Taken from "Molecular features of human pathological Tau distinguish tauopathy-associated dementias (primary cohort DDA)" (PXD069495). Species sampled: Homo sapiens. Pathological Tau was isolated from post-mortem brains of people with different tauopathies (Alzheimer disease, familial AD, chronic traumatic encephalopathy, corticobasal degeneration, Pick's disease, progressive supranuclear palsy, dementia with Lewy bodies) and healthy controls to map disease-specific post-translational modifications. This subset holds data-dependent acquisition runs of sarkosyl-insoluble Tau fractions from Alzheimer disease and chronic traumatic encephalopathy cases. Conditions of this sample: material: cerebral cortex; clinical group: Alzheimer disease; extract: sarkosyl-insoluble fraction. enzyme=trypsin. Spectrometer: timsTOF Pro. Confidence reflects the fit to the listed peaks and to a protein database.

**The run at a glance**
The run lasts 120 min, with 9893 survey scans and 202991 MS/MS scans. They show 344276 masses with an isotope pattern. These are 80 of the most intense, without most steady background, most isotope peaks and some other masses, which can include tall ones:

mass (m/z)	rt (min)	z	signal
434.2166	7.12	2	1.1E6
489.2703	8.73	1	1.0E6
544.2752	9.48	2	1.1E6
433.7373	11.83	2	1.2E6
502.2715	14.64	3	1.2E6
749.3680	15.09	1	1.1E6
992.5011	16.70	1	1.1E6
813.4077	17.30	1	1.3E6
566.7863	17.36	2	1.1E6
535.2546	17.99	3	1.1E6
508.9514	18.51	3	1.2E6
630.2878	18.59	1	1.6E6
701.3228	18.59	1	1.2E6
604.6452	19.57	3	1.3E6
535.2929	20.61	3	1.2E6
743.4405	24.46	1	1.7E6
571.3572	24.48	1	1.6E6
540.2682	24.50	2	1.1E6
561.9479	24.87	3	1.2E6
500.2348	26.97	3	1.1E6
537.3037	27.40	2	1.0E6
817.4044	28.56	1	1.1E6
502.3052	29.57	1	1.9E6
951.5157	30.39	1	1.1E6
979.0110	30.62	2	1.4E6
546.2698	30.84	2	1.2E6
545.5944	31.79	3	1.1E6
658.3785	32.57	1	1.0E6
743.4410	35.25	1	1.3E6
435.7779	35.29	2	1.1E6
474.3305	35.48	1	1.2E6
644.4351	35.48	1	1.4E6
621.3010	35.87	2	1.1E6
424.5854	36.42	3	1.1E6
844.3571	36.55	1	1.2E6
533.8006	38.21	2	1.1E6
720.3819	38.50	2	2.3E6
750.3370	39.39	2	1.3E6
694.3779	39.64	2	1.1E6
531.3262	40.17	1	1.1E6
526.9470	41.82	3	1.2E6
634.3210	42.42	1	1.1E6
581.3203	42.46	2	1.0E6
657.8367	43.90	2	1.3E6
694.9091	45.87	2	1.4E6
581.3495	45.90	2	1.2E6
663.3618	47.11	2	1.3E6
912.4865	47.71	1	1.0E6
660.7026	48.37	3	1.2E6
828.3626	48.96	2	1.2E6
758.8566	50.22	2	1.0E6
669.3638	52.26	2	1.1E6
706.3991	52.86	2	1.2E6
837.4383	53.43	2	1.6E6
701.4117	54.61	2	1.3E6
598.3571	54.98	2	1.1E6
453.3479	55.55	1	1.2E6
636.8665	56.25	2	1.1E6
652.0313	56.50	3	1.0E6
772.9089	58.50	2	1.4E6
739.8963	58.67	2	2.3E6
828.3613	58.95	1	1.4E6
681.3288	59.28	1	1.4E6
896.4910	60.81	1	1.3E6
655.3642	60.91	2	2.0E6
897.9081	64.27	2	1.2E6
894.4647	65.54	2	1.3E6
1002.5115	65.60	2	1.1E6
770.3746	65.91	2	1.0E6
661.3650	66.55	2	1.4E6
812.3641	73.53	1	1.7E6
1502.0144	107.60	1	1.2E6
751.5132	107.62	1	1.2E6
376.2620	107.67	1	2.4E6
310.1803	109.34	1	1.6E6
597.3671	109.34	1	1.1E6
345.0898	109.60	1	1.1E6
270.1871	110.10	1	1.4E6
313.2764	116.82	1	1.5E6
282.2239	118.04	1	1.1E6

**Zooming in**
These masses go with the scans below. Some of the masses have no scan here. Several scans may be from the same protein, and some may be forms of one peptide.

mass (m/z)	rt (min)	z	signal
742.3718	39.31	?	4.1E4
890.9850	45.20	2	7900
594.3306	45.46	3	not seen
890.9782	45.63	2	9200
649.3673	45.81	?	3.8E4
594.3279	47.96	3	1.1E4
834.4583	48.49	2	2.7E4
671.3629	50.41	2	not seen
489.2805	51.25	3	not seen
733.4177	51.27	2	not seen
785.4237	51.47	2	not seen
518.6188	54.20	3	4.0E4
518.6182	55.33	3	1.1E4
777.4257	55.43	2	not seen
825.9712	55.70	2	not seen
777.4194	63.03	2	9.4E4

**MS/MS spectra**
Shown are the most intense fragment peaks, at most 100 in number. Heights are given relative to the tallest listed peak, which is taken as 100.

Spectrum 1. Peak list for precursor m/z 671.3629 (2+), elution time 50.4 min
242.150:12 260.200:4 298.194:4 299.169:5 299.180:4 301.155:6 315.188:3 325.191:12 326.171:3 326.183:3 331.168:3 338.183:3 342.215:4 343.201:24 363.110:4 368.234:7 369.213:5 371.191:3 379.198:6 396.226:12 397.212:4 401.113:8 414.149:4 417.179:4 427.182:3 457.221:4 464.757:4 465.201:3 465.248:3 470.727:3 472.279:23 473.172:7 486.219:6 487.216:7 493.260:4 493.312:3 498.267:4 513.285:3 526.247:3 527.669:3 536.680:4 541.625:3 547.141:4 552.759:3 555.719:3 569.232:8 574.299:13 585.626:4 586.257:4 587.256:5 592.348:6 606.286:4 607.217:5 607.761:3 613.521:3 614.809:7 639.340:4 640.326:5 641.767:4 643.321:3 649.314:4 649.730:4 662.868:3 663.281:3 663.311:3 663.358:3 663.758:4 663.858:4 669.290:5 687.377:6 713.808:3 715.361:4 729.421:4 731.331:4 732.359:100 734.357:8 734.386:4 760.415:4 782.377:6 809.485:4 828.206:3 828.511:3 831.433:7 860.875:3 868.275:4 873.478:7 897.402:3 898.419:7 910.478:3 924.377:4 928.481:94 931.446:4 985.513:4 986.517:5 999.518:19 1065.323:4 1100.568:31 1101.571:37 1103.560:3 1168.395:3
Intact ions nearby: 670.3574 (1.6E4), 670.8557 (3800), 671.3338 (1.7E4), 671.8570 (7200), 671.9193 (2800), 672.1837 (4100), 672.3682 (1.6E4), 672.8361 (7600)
What each peak is:
260.200,y(2) +LK
472.279,y(4) +PD
732.359,y(6) +P(+15.99)M(+15.99)
831.433,y(7) +V
928.481,y(8) +P
999.518,y(9) +A
1100.568,y(10) +T
614.809,y(11)^2+ +Q
242.150,b(2) +LQ
343.201,b(3) +T
910.478,y(8)-H2O
325.191,b(3)-H2O
326.171,b(3)-NH3
396.226,b(4)-H2O
397.212,b(4)-NH3
592.348,b(6)-H2O
369.213,int(TAPV)
473.172,int(P(+15.99)M(+15.99)PD)
586.257,int(P(+15.99)M(+15.99)PDL)
669.290,int(PVP(+15.99)M(+15.99)PD)
1101.571,y(10) isotope
Candidate: LQTAPVP(+15.99)M(+15.99)PDLK - 75%
Protein: Microtubule-associated protein tau (MAPT, P10636), if the peptide is right

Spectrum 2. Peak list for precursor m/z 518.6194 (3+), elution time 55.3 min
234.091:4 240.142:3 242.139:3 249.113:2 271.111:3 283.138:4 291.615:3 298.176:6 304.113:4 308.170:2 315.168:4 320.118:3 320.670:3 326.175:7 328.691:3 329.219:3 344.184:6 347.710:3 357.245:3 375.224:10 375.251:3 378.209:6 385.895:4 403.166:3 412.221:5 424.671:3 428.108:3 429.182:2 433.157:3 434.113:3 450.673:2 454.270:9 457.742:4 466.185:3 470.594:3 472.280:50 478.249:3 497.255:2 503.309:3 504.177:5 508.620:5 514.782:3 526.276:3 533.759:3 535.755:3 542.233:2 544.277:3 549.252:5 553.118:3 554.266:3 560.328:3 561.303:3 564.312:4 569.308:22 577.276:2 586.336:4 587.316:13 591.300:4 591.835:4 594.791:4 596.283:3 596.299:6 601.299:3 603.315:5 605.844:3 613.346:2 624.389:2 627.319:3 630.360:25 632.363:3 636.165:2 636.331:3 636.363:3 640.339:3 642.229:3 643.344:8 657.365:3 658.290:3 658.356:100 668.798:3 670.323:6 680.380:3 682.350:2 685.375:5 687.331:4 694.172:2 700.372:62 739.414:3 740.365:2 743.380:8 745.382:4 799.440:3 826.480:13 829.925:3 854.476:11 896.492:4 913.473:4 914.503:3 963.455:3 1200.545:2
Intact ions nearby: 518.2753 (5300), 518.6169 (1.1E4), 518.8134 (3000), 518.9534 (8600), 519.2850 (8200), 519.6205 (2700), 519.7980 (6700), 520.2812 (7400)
What each peak is:
375.224,y(3) +DLK
472.280,y(4) +P
603.315,y(5) +M
700.372,y(6) +P
799.440,y(7) +V
896.492,y(8) +P
587.316,b(5)
658.356,b(6) +A
378.209,b(7)^2+ +P
854.476,b(8) +V
454.270,y(4)-H2O
682.350,y(6)-H2O
526.276,y(10)-NH3^2+
569.308,b(5)-H2O
640.339,b(6)-H2O
320.670,b(6)-H2O^2+
630.360,a(6)
826.480,a(8)
344.184,int(LQ(+0.98)T)
554.266,int(PMPDL)
Candidate: SRLQ(+0.98)TAPVPMPDLK - 95%
Protein: Microtubule-associated protein tau (MAPT, P10636)

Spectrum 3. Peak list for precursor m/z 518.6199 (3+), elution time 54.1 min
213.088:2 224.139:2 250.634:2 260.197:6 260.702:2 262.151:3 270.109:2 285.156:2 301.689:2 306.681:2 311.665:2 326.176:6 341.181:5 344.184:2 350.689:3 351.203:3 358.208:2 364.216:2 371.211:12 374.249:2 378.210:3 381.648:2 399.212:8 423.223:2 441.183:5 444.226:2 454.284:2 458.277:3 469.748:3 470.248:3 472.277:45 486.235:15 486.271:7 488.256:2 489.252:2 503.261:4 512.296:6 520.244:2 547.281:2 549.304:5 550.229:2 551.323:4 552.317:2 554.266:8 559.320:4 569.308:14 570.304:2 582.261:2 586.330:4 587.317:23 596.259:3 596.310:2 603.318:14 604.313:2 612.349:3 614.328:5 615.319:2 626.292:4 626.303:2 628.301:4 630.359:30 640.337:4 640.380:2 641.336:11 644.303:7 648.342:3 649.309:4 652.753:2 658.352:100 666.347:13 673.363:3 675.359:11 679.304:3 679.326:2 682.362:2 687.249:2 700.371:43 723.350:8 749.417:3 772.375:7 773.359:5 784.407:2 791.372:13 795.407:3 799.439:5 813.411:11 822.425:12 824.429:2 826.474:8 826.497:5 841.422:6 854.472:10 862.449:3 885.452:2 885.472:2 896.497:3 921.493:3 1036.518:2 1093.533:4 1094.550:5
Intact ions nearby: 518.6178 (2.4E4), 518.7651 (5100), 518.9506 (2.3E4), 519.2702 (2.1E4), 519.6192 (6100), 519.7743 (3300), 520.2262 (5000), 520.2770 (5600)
Same precursor as scan 2. The peaks in common include that scan's b(6), b(7)^2+, b(8), y(4), y(5), y(6), y(7) and y(8).
What each peak is:
260.197,y(2) +LK
472.277,y(4) +PD
603.318,y(5) +M
700.371,y(6) +P
350.689,y(6)^2+
799.439,y(7) +V
896.497,y(8) +P
486.271,b(4)
587.317,b(5) +T
658.352,b(6) +A
378.210,b(7)^2+ +P
854.472,b(8) +V
682.362,y(6)-H2O
569.308,b(5)-H2O
285.156,b(5)-H2O^2+
640.337,b(6)-H2O
458.277,a(4)
559.320,a(5)
630.359,a(6)
826.474,a(8)
213.088,int(PD)
344.184,int(LQ(+0.98)T)
441.183,int(PMPD)
554.266,int(PMPDL)
Candidate: SRLQ(+0.98)TAPVPMPDLK - 65% or SR(+0.98)LQTAPVPMPDLK - 5%
Protein: Microtubule-associated protein tau (MAPT, P10636), if the peptide is right

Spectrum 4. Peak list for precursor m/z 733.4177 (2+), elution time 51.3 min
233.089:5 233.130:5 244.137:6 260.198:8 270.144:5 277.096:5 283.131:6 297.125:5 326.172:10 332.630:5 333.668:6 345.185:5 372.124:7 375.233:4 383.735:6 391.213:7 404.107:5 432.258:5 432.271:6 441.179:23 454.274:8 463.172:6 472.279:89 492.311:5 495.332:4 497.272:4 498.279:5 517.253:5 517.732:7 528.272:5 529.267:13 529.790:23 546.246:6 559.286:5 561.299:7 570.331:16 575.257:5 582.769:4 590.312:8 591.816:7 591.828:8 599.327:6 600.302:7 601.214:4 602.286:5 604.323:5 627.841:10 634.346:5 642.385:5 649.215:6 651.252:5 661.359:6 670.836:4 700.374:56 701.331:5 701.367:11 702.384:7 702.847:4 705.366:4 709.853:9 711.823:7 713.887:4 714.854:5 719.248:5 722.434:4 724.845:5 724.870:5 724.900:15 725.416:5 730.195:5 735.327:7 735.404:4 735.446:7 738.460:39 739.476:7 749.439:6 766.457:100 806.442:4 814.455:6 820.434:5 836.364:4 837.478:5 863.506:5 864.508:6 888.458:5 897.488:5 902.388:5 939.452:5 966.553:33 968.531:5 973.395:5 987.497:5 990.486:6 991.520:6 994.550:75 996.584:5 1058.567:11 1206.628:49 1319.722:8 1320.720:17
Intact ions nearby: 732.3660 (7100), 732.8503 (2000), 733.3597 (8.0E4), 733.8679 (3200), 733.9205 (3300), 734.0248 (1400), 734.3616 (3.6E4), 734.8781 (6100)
Relative to scan 2, the neutral mass is about 88.02 Da lighter. The peaks in common include that scan's y(4) and y(6). Shifted by that mass: scan 2's b(6) to 570.331 (b(5) here), b(8) to 766.457 (b(7) here).
What each peak is:
260.198,y(2) +LK
472.279,y(4) +PD
700.374,y(6) +PM
570.331,b(5)
766.457,b(7) +PV
383.735,b(7)^2+
863.506,b(8) +P
432.258,b(8)^2+
994.550,b(9) +M
1206.628,b(11) +PD
1319.722,b(12) +L
454.274,y(4)-H2O
391.213,y(7)-H2O^2+
590.312,y(11)-NH3^2+
749.439,b(7)-NH3
738.460,a(7)
966.553,a(9)
724.900,p-NH3^2+
270.144,int(TAP)
326.172,int(PDL)
441.179,int(PMPD)
Candidate: RLQTAPVPMPDLK - 95%
Protein: Microtubule-associated protein tau (MAPT, P10636)

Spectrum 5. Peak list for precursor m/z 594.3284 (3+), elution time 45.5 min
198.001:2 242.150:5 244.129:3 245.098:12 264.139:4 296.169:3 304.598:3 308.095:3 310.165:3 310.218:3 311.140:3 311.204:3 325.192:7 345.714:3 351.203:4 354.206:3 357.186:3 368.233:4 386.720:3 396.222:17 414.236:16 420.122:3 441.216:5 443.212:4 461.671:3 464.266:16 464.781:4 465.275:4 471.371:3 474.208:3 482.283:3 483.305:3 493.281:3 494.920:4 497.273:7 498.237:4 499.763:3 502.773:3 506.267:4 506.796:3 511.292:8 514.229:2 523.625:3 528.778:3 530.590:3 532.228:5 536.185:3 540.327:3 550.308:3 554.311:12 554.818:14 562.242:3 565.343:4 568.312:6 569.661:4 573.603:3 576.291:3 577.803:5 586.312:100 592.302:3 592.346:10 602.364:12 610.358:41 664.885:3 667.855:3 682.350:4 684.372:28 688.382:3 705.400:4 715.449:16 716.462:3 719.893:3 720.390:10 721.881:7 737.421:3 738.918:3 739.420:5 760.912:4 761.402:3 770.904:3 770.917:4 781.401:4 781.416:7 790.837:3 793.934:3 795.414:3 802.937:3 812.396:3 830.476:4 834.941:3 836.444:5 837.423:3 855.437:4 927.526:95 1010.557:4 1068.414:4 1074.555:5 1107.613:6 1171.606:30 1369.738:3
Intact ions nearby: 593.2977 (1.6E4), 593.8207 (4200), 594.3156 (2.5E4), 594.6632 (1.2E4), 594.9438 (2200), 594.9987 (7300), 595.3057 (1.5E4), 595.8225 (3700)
What each peak is:
602.364,y(4)
715.449,y(5) +L
830.476,y(6) +D
927.526,y(7) +P
464.266,y(7)^2+
1074.555,y(8) +M(+15.99)
1171.606,y(9) +P
586.312,y(9)^2+
684.372,y(11)^2+ +PV
719.893,y(12)^2+ +A
242.150,b(2) +LQ
414.236,b(4) +TA
511.292,b(5) +P
610.358,b(6) +V
528.778,y(8)-H2O^2+
1107.613,y(9)-CH4SO
554.311,y(9)-CH4SO^2+
577.803,y(9)-NH3^2+
761.402,y(13)-H2O^2+
325.192,b(3)-H2O
396.222,b(4)-H2O
493.281,b(5)-H2O
592.346,b(6)-H2O
836.444,b(8)-H2O
837.423,b(8)-NH3
245.098,int(PM(+15.99))
357.186,int(K(+114.04)N)
441.216,int(PVPM(+15.99))
568.312,int(PDLK(+114.04))
682.350,int(PDLK(+114.04)N)
812.396,int(PM(+15.99)PDLK(+114.04))
554.818,y(9)-CH4SO^2+ isotope
Candidate: LQTAPVPM(+15.99)PDLK(+114.04)NVK - 70% or LQTAPVPM(+15.99)PDLKNVK(+114.04) - 20%
Protein: Microtubule-associated protein tau (MAPT, P10636)

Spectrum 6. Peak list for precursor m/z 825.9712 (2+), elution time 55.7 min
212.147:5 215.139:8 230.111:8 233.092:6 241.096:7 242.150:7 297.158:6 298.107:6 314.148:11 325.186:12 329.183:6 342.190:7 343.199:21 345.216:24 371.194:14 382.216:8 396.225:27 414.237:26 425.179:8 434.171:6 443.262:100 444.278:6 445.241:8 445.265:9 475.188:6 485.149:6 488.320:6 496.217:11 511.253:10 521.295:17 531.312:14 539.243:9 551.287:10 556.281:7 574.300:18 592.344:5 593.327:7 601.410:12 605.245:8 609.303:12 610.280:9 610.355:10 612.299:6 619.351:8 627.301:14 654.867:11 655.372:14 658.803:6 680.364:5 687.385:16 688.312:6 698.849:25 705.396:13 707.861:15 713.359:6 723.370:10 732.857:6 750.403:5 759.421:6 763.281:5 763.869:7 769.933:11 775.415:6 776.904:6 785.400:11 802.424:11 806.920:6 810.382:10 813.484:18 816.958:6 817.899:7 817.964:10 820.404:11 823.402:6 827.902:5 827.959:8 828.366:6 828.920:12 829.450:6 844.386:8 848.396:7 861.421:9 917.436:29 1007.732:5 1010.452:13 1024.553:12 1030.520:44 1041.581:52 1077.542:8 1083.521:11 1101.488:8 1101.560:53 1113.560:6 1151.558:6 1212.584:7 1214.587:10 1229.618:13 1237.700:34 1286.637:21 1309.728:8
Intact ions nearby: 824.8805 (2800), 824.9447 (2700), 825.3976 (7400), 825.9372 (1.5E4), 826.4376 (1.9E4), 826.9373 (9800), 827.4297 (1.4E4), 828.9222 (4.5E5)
What each peak is:
488.320,y(4)
601.410,y(5) +L
813.484,y(7) +PD
1041.581,y(9) +PM
521.295,y(9)^2+
1237.700,y(11) +PV
619.351,y(11)^2+
654.867,y(12)^2+ +A
705.396,y(13)^2+ +T
242.150,b(2) +LQ
343.199,b(3) +T
414.237,b(4) +A
610.355,b(6) +PV
1024.553,y(9)-NH3
325.186,b(3)-H2O
396.225,b(4)-H2O
592.344,b(6)-H2O
593.327,b(6)-NH3
816.958,p-H2O^2+
655.372,y(12)^2+ isotope
Candidate: LQTAPVPMPDLKNVK - 99%
Protein: Microtubule-associated protein tau (MAPT, P10636)

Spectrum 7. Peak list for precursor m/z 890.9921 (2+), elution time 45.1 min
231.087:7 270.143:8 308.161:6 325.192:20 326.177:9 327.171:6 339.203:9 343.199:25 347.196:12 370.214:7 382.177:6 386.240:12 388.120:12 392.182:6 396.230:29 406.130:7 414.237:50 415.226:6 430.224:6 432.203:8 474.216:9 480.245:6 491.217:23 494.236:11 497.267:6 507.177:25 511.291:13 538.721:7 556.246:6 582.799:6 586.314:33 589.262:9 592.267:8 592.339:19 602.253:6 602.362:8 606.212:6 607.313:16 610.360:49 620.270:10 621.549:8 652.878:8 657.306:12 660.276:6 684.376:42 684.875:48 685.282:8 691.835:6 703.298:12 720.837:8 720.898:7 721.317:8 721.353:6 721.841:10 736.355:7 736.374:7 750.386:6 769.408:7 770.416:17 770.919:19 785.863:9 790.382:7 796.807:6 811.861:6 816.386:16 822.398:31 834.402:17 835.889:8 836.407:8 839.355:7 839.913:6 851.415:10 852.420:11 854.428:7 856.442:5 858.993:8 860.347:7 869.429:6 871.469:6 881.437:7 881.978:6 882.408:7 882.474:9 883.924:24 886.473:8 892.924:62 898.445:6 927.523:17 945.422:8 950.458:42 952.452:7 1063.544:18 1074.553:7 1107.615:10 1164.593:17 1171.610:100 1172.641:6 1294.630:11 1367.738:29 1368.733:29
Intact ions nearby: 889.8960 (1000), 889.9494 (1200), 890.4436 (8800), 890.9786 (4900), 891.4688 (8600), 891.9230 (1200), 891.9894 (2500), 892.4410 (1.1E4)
What each peak is:
602.362,y(4)
927.523,y(7) +PDL
1074.553,y(8) +M(+15.99)
1171.610,y(9) +P
586.314,y(9)^2+
1367.738,y(11) +PV
684.376,y(11)^2+
770.416,y(13)^2+ +TA
343.199,b(3) +LQT
414.237,b(4) +A
511.291,b(5) +P
610.360,b(6) +V
854.428,b(8) +PM(+15.99)
1107.615,y(9)-CH4SO
325.192,b(3)-H2O
326.177,b(3)-NH3
396.230,b(4)-H2O
592.339,b(6)-H2O
386.240,a(4)
858.993,p-CH4SO^2+
881.978,p-H2O^2+
882.474,p-NH3^2+
270.143,int(TAP)
684.875,y(11)^2+ isotope
770.919,y(13)^2+ isotope
1368.733,y(11) isotope
Candidate: LQTAPVPM(+15.99)PDLKNVK(+114.04) - 45% or LQTAPVPM(+15.99)PDLK(+114.04)NVK - 40%
Protein: Microtubule-associated protein tau (MAPT, P10636)

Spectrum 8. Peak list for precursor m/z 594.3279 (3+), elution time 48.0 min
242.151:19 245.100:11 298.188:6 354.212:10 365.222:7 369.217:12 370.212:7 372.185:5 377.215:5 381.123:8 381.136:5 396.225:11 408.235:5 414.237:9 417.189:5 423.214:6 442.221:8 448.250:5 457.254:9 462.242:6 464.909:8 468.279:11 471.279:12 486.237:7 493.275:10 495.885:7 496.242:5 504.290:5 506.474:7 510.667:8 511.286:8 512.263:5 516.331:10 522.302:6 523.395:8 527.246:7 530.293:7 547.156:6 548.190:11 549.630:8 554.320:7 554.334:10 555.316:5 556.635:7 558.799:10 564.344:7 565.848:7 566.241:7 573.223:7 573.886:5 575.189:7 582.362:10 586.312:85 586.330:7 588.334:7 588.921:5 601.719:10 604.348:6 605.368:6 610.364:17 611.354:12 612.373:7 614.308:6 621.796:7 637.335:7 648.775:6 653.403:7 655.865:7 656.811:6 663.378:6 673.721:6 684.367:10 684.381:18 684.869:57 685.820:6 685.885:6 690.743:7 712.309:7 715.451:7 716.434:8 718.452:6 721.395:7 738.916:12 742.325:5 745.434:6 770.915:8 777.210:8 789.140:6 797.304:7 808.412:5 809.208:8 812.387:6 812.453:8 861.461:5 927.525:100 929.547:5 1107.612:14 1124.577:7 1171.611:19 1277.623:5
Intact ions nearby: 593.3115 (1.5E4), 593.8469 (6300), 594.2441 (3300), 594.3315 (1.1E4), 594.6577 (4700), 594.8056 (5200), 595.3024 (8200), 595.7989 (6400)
What each peak is:
715.451,y(5)
927.525,y(7) +PD
1171.611,y(9) +PM(+15.99)
586.312,y(9)^2+
684.367,y(11)^2+ +PV
556.635,y(14)^3+ +QTA
242.151,b(2) +LQ
414.237,b(4) +TA
511.286,b(5) +P
610.364,b(6) +V
812.453,y(6)-H2O
1107.612,y(9)-CH4SO
396.225,b(4)-H2O
493.275,b(5)-H2O
582.362,a(6)
588.334,p-H2O^3+
365.222,int(APVP)
Candidate: LQTAPVPM(+15.99)PDLK(+114.04)NVK - 30%
Protein: Microtubule-associated protein tau (MAPT, P10636), if the peptide is right

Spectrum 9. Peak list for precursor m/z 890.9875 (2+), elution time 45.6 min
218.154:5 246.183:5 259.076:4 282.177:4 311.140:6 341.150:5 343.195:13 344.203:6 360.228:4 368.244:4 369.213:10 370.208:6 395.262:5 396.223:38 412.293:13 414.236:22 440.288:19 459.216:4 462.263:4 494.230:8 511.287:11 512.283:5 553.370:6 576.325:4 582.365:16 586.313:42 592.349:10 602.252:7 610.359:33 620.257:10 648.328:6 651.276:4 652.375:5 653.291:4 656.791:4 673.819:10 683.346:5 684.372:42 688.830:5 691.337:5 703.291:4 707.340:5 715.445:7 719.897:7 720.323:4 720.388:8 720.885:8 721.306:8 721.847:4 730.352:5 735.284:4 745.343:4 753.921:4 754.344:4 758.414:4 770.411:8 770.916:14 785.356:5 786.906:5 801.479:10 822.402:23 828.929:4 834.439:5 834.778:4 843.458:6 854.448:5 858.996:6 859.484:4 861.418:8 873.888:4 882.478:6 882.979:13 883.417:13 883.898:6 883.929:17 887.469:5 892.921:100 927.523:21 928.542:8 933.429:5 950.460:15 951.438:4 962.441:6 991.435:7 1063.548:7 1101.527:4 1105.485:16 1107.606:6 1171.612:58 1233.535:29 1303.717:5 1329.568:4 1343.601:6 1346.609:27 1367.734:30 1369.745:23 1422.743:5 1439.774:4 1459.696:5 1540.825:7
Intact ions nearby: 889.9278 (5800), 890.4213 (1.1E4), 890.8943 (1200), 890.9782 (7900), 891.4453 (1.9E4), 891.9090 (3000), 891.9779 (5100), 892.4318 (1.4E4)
Compared with scan 6, this peptide measures about 130.03 Da heavier. Shared peaks include scan 6's b(3), b(4) and b(6). Moved by the same mass, divided by the ion's charge: scan 6's y(9) to 1171.612, y(9)^2+ to 586.313, y(11) to 1367.734, y(11)^2+ to 684.372, y(12)^2+ to 719.897.
What each peak is:
246.183,y(2) +VK
360.228,y(3) +N
715.445,y(5) +LK(+114.04)
927.523,y(7) +PD
1171.612,y(9) +PM(+15.99)
586.313,y(9)^2+
1367.734,y(11) +PV
684.372,y(11)^2+
719.897,y(12)^2+ +A
770.411,y(13)^2+ +T
834.439,y(14)^2+ +Q
343.195,b(3) +LQT
414.236,b(4) +A
511.287,b(5) +P
610.359,b(6) +V
854.448,b(8) +PM(+15.99)
652.375,y(11)-CH4SO^2+
396.223,b(4)-H2O
592.349,b(6)-H2O
582.365,a(6)
882.478,p-NH3^2+
369.213,int(TAPV)
770.916,y(13)^2+ isotope
882.979,p-NH3^2+ isotope
Candidate: LQTAPVPM(+15.99)PDLK(+114.04)NVK - 70% or LQTAPVP(+15.99)MPDLK(+114.04)NVK - 5% or LQTAPVPM(+15.99)PDLKNVK(+114.04) - 5%
Protein: Microtubule-associated protein tau (MAPT, P10636)

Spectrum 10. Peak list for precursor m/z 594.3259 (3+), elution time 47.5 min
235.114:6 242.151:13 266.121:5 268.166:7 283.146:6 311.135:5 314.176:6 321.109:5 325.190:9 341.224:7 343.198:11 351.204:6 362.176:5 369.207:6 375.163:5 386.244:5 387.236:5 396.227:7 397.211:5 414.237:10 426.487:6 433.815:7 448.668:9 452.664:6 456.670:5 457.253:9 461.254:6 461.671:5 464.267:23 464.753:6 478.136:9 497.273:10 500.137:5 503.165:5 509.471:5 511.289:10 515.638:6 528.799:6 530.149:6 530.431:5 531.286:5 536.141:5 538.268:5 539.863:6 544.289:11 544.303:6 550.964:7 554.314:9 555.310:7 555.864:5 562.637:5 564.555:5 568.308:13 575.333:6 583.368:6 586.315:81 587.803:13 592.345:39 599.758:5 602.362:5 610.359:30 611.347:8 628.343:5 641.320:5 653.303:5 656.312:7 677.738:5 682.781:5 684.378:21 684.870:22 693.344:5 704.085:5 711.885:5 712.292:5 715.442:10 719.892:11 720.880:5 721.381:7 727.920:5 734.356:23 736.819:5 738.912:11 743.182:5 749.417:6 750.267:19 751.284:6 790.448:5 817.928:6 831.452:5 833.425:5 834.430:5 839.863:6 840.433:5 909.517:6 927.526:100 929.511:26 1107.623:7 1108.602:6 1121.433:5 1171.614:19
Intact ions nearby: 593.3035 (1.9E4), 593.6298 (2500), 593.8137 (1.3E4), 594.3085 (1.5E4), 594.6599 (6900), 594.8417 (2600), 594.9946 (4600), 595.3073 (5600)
Compared with scan 6, the neutral mass is about 130.03 Da heavier. Shared peaks include scan 6's b(2), b(3), b(4) and b(6). Moved by the same mass, divided by the ion's charge: scan 6's y(9) to 1171.614, y(9)^2+ to 586.315, y(11)^2+ to 684.378, y(12)^2+ to 719.892.
What each peak is:
602.362,y(4)
715.442,y(5) +L
927.526,y(7) +PD
464.267,y(7)^2+
1171.614,y(9) +PM(+15.99)
586.315,y(9)^2+
684.378,y(11)^2+ +PV
719.892,y(12)^2+ +A
834.430,y(14)^2+ +QT
242.151,b(2) +LQ
343.198,b(3) +T
414.237,b(4) +A
511.289,b(5) +P
610.359,b(6) +V
817.928,b(14)^2+
909.517,y(7)-H2O
1107.623,y(9)-CH4SO
554.314,y(9)-CH4SO^2+
325.190,b(3)-H2O
396.227,b(4)-H2O
397.211,b(4)-NH3
592.345,b(6)-H2O
790.448,b(8)-CH4SO
386.244,a(4)
268.166,int(APV)
653.303,int(PVPM(+15.99)PD)
Candidate: LQTAPVPM(+15.99)PDLK(+114.03)NVK - 75% or LQTAPVP(+15.99)MPDLK(+114.03)NVK - 15%
Protein: Microtubule-associated protein tau (MAPT, P10636)

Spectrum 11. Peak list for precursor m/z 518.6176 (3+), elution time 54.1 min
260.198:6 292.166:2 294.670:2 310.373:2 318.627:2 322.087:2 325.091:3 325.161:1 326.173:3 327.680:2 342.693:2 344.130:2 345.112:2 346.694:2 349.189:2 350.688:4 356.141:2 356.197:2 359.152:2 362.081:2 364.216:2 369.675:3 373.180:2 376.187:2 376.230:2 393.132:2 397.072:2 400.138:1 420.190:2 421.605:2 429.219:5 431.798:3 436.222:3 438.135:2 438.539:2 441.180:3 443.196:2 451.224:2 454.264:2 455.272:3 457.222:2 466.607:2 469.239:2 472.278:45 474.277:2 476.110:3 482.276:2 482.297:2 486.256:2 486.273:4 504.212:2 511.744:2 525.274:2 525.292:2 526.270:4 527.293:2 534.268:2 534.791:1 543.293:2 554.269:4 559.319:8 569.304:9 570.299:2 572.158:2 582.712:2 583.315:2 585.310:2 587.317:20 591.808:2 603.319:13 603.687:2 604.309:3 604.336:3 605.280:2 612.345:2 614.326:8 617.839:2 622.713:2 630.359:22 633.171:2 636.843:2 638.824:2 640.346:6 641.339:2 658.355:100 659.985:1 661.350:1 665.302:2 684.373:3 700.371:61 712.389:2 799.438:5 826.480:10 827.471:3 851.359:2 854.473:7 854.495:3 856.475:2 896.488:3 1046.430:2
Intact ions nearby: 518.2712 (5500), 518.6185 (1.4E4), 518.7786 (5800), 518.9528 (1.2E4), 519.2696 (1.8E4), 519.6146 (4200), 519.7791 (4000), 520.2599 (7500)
Same precursor as scan 2. The peaks in common include that scan's b(5), b(6), b(8), y(4), y(5), y(6), y(7) and y(8).
What each peak is:
260.198,y(2) +LK
472.278,y(4) +PD
603.319,y(5) +M
700.371,y(6) +P
350.688,y(6)^2+
799.438,y(7) +V
896.488,y(8) +P
534.791,y(10)^2+ +TA
486.273,b(4)
587.317,b(5) +T
658.355,b(6) +A
854.473,b(8) +PV
454.264,y(4)-H2O
585.310,y(5)-H2O
526.270,y(10)-NH3^2+
469.239,b(4)-NH3
569.304,b(5)-H2O
570.299,b(5)-NH3
640.346,b(6)-H2O
638.824,b(12)-H2O^2+
559.319,a(5)
630.359,a(6)
826.480,a(8)
326.173,int(PDL)
344.130,int(MPD)
441.180,int(PMPD)
554.269,int(PMPDL)
Candidate: SRLQ(+0.98)TAPVPMPDLK - 85%
Protein: Microtubule-associated protein tau (MAPT, P10636)

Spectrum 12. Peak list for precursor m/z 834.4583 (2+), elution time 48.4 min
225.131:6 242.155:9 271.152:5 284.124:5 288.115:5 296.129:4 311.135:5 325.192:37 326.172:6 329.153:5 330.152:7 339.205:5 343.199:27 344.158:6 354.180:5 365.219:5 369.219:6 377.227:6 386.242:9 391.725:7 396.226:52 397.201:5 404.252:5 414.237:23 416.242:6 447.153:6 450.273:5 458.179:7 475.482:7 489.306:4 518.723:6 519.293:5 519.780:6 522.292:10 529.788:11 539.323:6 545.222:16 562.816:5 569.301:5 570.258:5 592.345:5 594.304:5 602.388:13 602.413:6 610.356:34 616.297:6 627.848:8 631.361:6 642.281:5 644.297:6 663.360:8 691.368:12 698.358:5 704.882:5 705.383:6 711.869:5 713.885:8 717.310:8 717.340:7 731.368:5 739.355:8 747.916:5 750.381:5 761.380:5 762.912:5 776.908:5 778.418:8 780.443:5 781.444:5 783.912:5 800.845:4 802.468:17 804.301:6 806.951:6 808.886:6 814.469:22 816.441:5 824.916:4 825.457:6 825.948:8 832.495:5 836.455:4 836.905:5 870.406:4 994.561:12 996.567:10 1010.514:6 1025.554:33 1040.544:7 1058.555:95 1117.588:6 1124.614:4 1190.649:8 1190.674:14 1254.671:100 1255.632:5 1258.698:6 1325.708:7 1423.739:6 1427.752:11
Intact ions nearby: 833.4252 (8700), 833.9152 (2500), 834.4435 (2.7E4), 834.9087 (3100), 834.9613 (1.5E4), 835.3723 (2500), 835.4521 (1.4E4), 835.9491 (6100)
Compared with scan 6, the neutral mass is about 16.97 Da heavier. Recurring here: that scan's b(2), b(3), b(4) and b(6). Moved by the same mass, divided by the ion's charge: scan 6's y(9) to 1058.555, y(9)^2+ to 529.788, y(11) to 1254.671, y(11)^2+ to 627.848, y(12)^2+ to 663.360.
What each peak is:
489.306,y(4)
602.388,y(5) +L
814.469,y(7) +PD
1058.555,y(9) +PM(+15.99)
529.788,y(9)^2+
1254.671,y(11) +PV
627.848,y(11)^2+
1325.708,y(12) +A
663.360,y(12)^2+
713.885,y(13)^2+ +T
242.155,b(2) +LQ
343.199,b(3) +T
414.237,b(4) +A
610.356,b(6) +PV
711.869,b(13)^2+
994.561,y(9)-CH4SO
1040.544,y(9)-H2O
1190.674,y(11)-CH4SO
631.361,y(12)-CH4SO^2+
704.882,y(13)-H2O^2+
705.383,y(13)-NH3^2+
325.192,b(3)-H2O
326.172,b(3)-NH3
396.226,b(4)-H2O
397.201,b(4)-NH3
592.345,b(6)-H2O
386.242,a(4)
825.457,p-H2O^2+
825.948,p-NH3^2+
365.219,int(APVP)
570.258,int(PM(+15.99)PDL)
698.358,int(PM(+15.99)PDLK)
Candidate: LQTAPVPM(+15.99)PDLKN(+0.98)VK - 75% or LQTAPVP(+15.99)MPDLKN(+0.98)VK - 20%
Protein: Microtubule-associated protein tau (MAPT, P10636)

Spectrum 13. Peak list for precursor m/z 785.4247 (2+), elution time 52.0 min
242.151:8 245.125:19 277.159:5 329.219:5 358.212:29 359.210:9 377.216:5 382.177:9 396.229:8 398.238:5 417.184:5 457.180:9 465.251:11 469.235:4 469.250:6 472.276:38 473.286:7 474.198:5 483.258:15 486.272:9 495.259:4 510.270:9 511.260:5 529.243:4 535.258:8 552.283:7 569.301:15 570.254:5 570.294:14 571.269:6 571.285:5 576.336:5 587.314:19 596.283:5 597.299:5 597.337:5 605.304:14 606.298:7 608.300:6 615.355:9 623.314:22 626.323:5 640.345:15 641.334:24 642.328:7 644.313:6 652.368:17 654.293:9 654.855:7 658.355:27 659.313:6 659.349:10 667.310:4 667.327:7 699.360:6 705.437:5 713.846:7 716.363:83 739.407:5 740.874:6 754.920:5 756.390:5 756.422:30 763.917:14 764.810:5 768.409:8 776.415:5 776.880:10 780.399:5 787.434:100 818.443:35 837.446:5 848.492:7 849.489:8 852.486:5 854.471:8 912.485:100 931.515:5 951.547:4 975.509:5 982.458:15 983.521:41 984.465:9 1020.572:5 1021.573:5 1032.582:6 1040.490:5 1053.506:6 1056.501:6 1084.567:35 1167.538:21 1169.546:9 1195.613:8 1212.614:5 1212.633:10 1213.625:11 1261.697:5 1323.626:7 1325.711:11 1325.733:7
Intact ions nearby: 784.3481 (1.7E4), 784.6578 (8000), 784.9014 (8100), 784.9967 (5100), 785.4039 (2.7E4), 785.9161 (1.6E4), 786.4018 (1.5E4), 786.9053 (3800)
Against scan 2, this peptide measures about 16.00 Da heavier. Recurring here: that scan's b(5), b(6), b(8) and y(4). Shifted by that mass: that scan's y(6) to 716.363, y(8) to 912.485.
What each peak is:
472.276,y(4)
716.363,y(6) +PM(+15.99)
912.485,y(8) +PV
983.521,y(9) +A
1084.567,y(10) +T
1212.633,y(11) +Q
1325.711,y(12) +L
245.125,b(2) +SR(+0.98)
358.212,b(3) +L
587.314,b(5) +QT
658.355,b(6) +A
854.471,b(8) +PV
1195.613,b(11) +PM(+15.99)P
652.368,y(6)-CH4SO
848.492,y(8)-CH4SO
483.258,y(9)-H2O^2+
1020.572,y(10)-CH4SO
469.235,b(4)-NH3
569.301,b(5)-H2O
640.345,b(6)-H2O
837.446,b(8)-NH3
776.415,p-H2O^2+
242.151,int(LQ)
1021.573,y(10)-CH4SO isotope
Candidate: SR(+0.98)LQTAPVPM(+15.99)PDLK - 75% or SR(+0.98)LQTAPVP(+15.99)MPDLK - 15%
Protein: Microtubule-associated protein tau (MAPT, P10636)

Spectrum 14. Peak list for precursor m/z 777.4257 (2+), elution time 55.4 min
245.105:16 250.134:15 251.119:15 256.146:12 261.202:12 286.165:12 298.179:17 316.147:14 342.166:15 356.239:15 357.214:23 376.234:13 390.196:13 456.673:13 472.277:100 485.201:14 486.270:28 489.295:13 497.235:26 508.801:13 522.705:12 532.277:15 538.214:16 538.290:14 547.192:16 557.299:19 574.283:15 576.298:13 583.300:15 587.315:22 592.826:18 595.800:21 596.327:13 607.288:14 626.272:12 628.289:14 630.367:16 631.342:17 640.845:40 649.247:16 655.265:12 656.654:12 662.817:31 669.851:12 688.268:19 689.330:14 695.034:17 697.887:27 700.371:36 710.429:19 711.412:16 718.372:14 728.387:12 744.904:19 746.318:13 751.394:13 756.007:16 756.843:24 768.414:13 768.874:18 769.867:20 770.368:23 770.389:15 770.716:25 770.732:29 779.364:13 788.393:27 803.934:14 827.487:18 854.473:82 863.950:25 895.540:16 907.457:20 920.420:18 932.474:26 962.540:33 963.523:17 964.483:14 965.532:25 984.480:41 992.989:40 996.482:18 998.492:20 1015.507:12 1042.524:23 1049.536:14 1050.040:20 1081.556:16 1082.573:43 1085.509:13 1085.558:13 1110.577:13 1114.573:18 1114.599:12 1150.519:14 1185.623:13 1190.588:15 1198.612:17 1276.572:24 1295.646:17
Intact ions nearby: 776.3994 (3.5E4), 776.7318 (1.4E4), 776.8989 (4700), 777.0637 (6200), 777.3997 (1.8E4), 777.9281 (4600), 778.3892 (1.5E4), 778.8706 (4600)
The same neutral mass and time as scan 2, whose b(5), b(8), y(4) and y(6) are here too. So this is probably the same peptide, though this scan can't settle it alone.
What each peak is: nothing assigned
Candidate: unassigned

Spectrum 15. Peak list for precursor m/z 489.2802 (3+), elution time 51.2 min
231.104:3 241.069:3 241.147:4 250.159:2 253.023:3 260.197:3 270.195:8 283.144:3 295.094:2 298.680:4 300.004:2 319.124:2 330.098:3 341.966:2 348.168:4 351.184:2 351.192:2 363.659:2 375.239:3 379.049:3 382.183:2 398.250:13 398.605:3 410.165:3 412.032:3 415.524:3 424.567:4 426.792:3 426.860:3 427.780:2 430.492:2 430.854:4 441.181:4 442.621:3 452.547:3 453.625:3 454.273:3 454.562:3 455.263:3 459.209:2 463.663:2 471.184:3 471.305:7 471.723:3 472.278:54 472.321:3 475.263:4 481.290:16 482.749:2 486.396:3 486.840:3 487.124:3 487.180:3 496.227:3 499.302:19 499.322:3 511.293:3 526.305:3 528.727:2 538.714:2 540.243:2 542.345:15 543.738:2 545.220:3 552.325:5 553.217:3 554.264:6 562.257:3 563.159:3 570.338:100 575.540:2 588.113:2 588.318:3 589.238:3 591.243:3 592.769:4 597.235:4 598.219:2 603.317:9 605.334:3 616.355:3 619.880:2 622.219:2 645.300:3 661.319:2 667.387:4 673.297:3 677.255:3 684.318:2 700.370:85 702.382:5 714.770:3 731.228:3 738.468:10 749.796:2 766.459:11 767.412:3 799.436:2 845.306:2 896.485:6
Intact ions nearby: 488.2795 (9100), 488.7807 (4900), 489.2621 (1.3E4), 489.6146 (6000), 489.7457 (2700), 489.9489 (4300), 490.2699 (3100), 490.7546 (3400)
Same neutral mass as scan 4, in a different charge state and at about the same time. The peaks in common include that scan's b(5), b(7), y(2), y(4) and y(6).
What each peak is:
260.197,y(2) +LK
472.278,y(4) +PD
603.317,y(5) +M
700.370,y(6) +P
799.436,y(7) +V
896.485,y(8) +P
270.195,b(2) +RL
398.250,b(3) +Q
499.302,b(4) +T
570.338,b(5) +A
667.387,b(6) +P
766.459,b(7) +V
454.273,y(4)-H2O
475.263,y(9)-H2O^2+
481.290,b(4)-H2O
241.147,b(4)-H2O^2+
552.325,b(5)-H2O
471.305,a(4)
542.345,a(5)
441.181,int(PMPD)
554.264,int(PMPDL)
Candidate: RLQTAPVPMPDLK - 99%
Protein: Microtubule-associated protein tau (MAPT, P10636)

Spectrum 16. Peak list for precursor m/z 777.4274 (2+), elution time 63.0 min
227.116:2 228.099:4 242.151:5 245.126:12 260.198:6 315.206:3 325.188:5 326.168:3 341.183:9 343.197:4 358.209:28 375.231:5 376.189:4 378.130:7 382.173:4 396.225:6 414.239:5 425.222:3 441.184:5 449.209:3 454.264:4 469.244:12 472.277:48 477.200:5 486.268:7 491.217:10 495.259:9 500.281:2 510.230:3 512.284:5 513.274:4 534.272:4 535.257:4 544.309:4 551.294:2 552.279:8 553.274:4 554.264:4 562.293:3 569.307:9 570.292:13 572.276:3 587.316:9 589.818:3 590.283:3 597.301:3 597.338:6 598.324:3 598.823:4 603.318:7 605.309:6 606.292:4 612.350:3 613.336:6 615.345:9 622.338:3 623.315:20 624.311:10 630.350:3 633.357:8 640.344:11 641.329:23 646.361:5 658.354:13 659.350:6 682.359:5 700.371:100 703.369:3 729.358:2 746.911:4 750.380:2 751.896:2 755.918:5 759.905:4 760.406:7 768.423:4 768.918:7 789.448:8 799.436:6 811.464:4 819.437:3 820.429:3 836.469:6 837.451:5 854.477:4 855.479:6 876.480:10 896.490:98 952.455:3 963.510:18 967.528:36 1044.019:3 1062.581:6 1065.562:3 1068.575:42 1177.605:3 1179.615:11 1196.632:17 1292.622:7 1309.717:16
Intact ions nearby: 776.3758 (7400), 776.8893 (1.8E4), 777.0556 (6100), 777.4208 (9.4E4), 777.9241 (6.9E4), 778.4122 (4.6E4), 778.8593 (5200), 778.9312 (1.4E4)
Same neutral mass as scan 2, in a different charge state, but 8 min later. A modification may sit on another residue here, which would move the fragments between the two sites. The peaks in common include that scan's b(6), b(8), y(3), y(4), y(5), y(6), y(7) and y(8).
What each peak is:
260.198,y(2) +LK
375.231,y(3) +D
472.277,y(4) +P
603.318,y(5) +M
700.371,y(6) +P
799.436,y(7) +V
896.490,y(8) +P
967.528,y(9) +A
1068.575,y(10) +T
1196.632,y(11) +Q
598.823,y(11)^2+
1309.717,y(12) +L
245.126,b(2) +SR(+0.98)
358.209,b(3) +L
486.268,b(4) +Q
587.316,b(5) +T
658.354,b(6) +A
854.477,b(8) +PV
1179.615,b(11) +PMP
454.264,y(4)-H2O
682.359,y(6)-H2O
589.818,y(11)-H2O^2+
646.361,y(12)-H2O^2+
227.116,b(2)-H2O
228.099,b(2)-NH3
341.183,b(3)-NH3
469.244,b(4)-NH3
569.307,b(5)-H2O
570.292,b(5)-NH3
640.344,b(6)-H2O
641.329,b(6)-NH3
836.469,b(8)-H2O
837.451,b(8)-NH3
768.423,p-H2O^2+
768.918,p-NH3^2+
242.151,int(LQ)
325.188,int(LQT-H2O)
343.197,int(LQT)
414.239,int(LQTA)
425.222,int(PVPM)
441.184,int(PMPD)
500.281,int(R(+0.98)LQT)
554.264,int(PMPDL)
Candidate: SR(+0.98)LQTAPVPMPDLK - 90%
Protein: Microtubule-associated protein tau (MAPT, P10636)

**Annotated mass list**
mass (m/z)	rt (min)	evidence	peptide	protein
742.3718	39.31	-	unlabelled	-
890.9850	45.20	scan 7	LQTAPVPM(+15.99)PDLKNVK(+114.04) (site uncertain)	MAPT
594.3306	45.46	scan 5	LQTAPVPM(+15.99)PDLK(+114.04)NVK (site uncertain)	MAPT
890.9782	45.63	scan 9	LQTAPVPM(+15.99)PDLK(+114.04)NVK (site uncertain)	MAPT
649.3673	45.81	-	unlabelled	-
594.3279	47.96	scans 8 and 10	LQTAPVPM(+15.99)PDLK(+114.03)NVK (site uncertain)	MAPT
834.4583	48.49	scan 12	LQTAPVPM(+15.99)PDLKN(+0.98)VK (site uncertain)	MAPT
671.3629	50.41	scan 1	LQTAPVP(+15.99)M(+15.99)PDLK (uncertain)	MAPT, if the peptide is right
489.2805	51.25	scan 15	RLQTAPVPMPDLK	MAPT
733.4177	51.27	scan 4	RLQTAPVPMPDLK	MAPT
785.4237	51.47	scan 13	SR(+0.98)LQTAPVPM(+15.99)PDLK (site uncertain)	MAPT
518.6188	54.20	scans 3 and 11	SRLQ(+0.98)TAPVPMPDLK	MAPT
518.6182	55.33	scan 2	SRLQ(+0.98)TAPVPMPDLK	MAPT
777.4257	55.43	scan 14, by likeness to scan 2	SRLQ(+0.98)TAPVPMPDLK	MAPT
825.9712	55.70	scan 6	LQTAPVPMPDLKNVK	MAPT
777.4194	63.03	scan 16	SR(+0.98)LQTAPVPMPDLK	MAPT

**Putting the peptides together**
- Scans 2, 4, 5, 6, 7, 9, 10, 11, 12, 13, 15 and 16: 3 peptides of Microtubule-associated protein tau (MAPT, P10636). These scans cover residues 558-574 of its 758 residues. Scans 1, 3 and 8 may belong here too.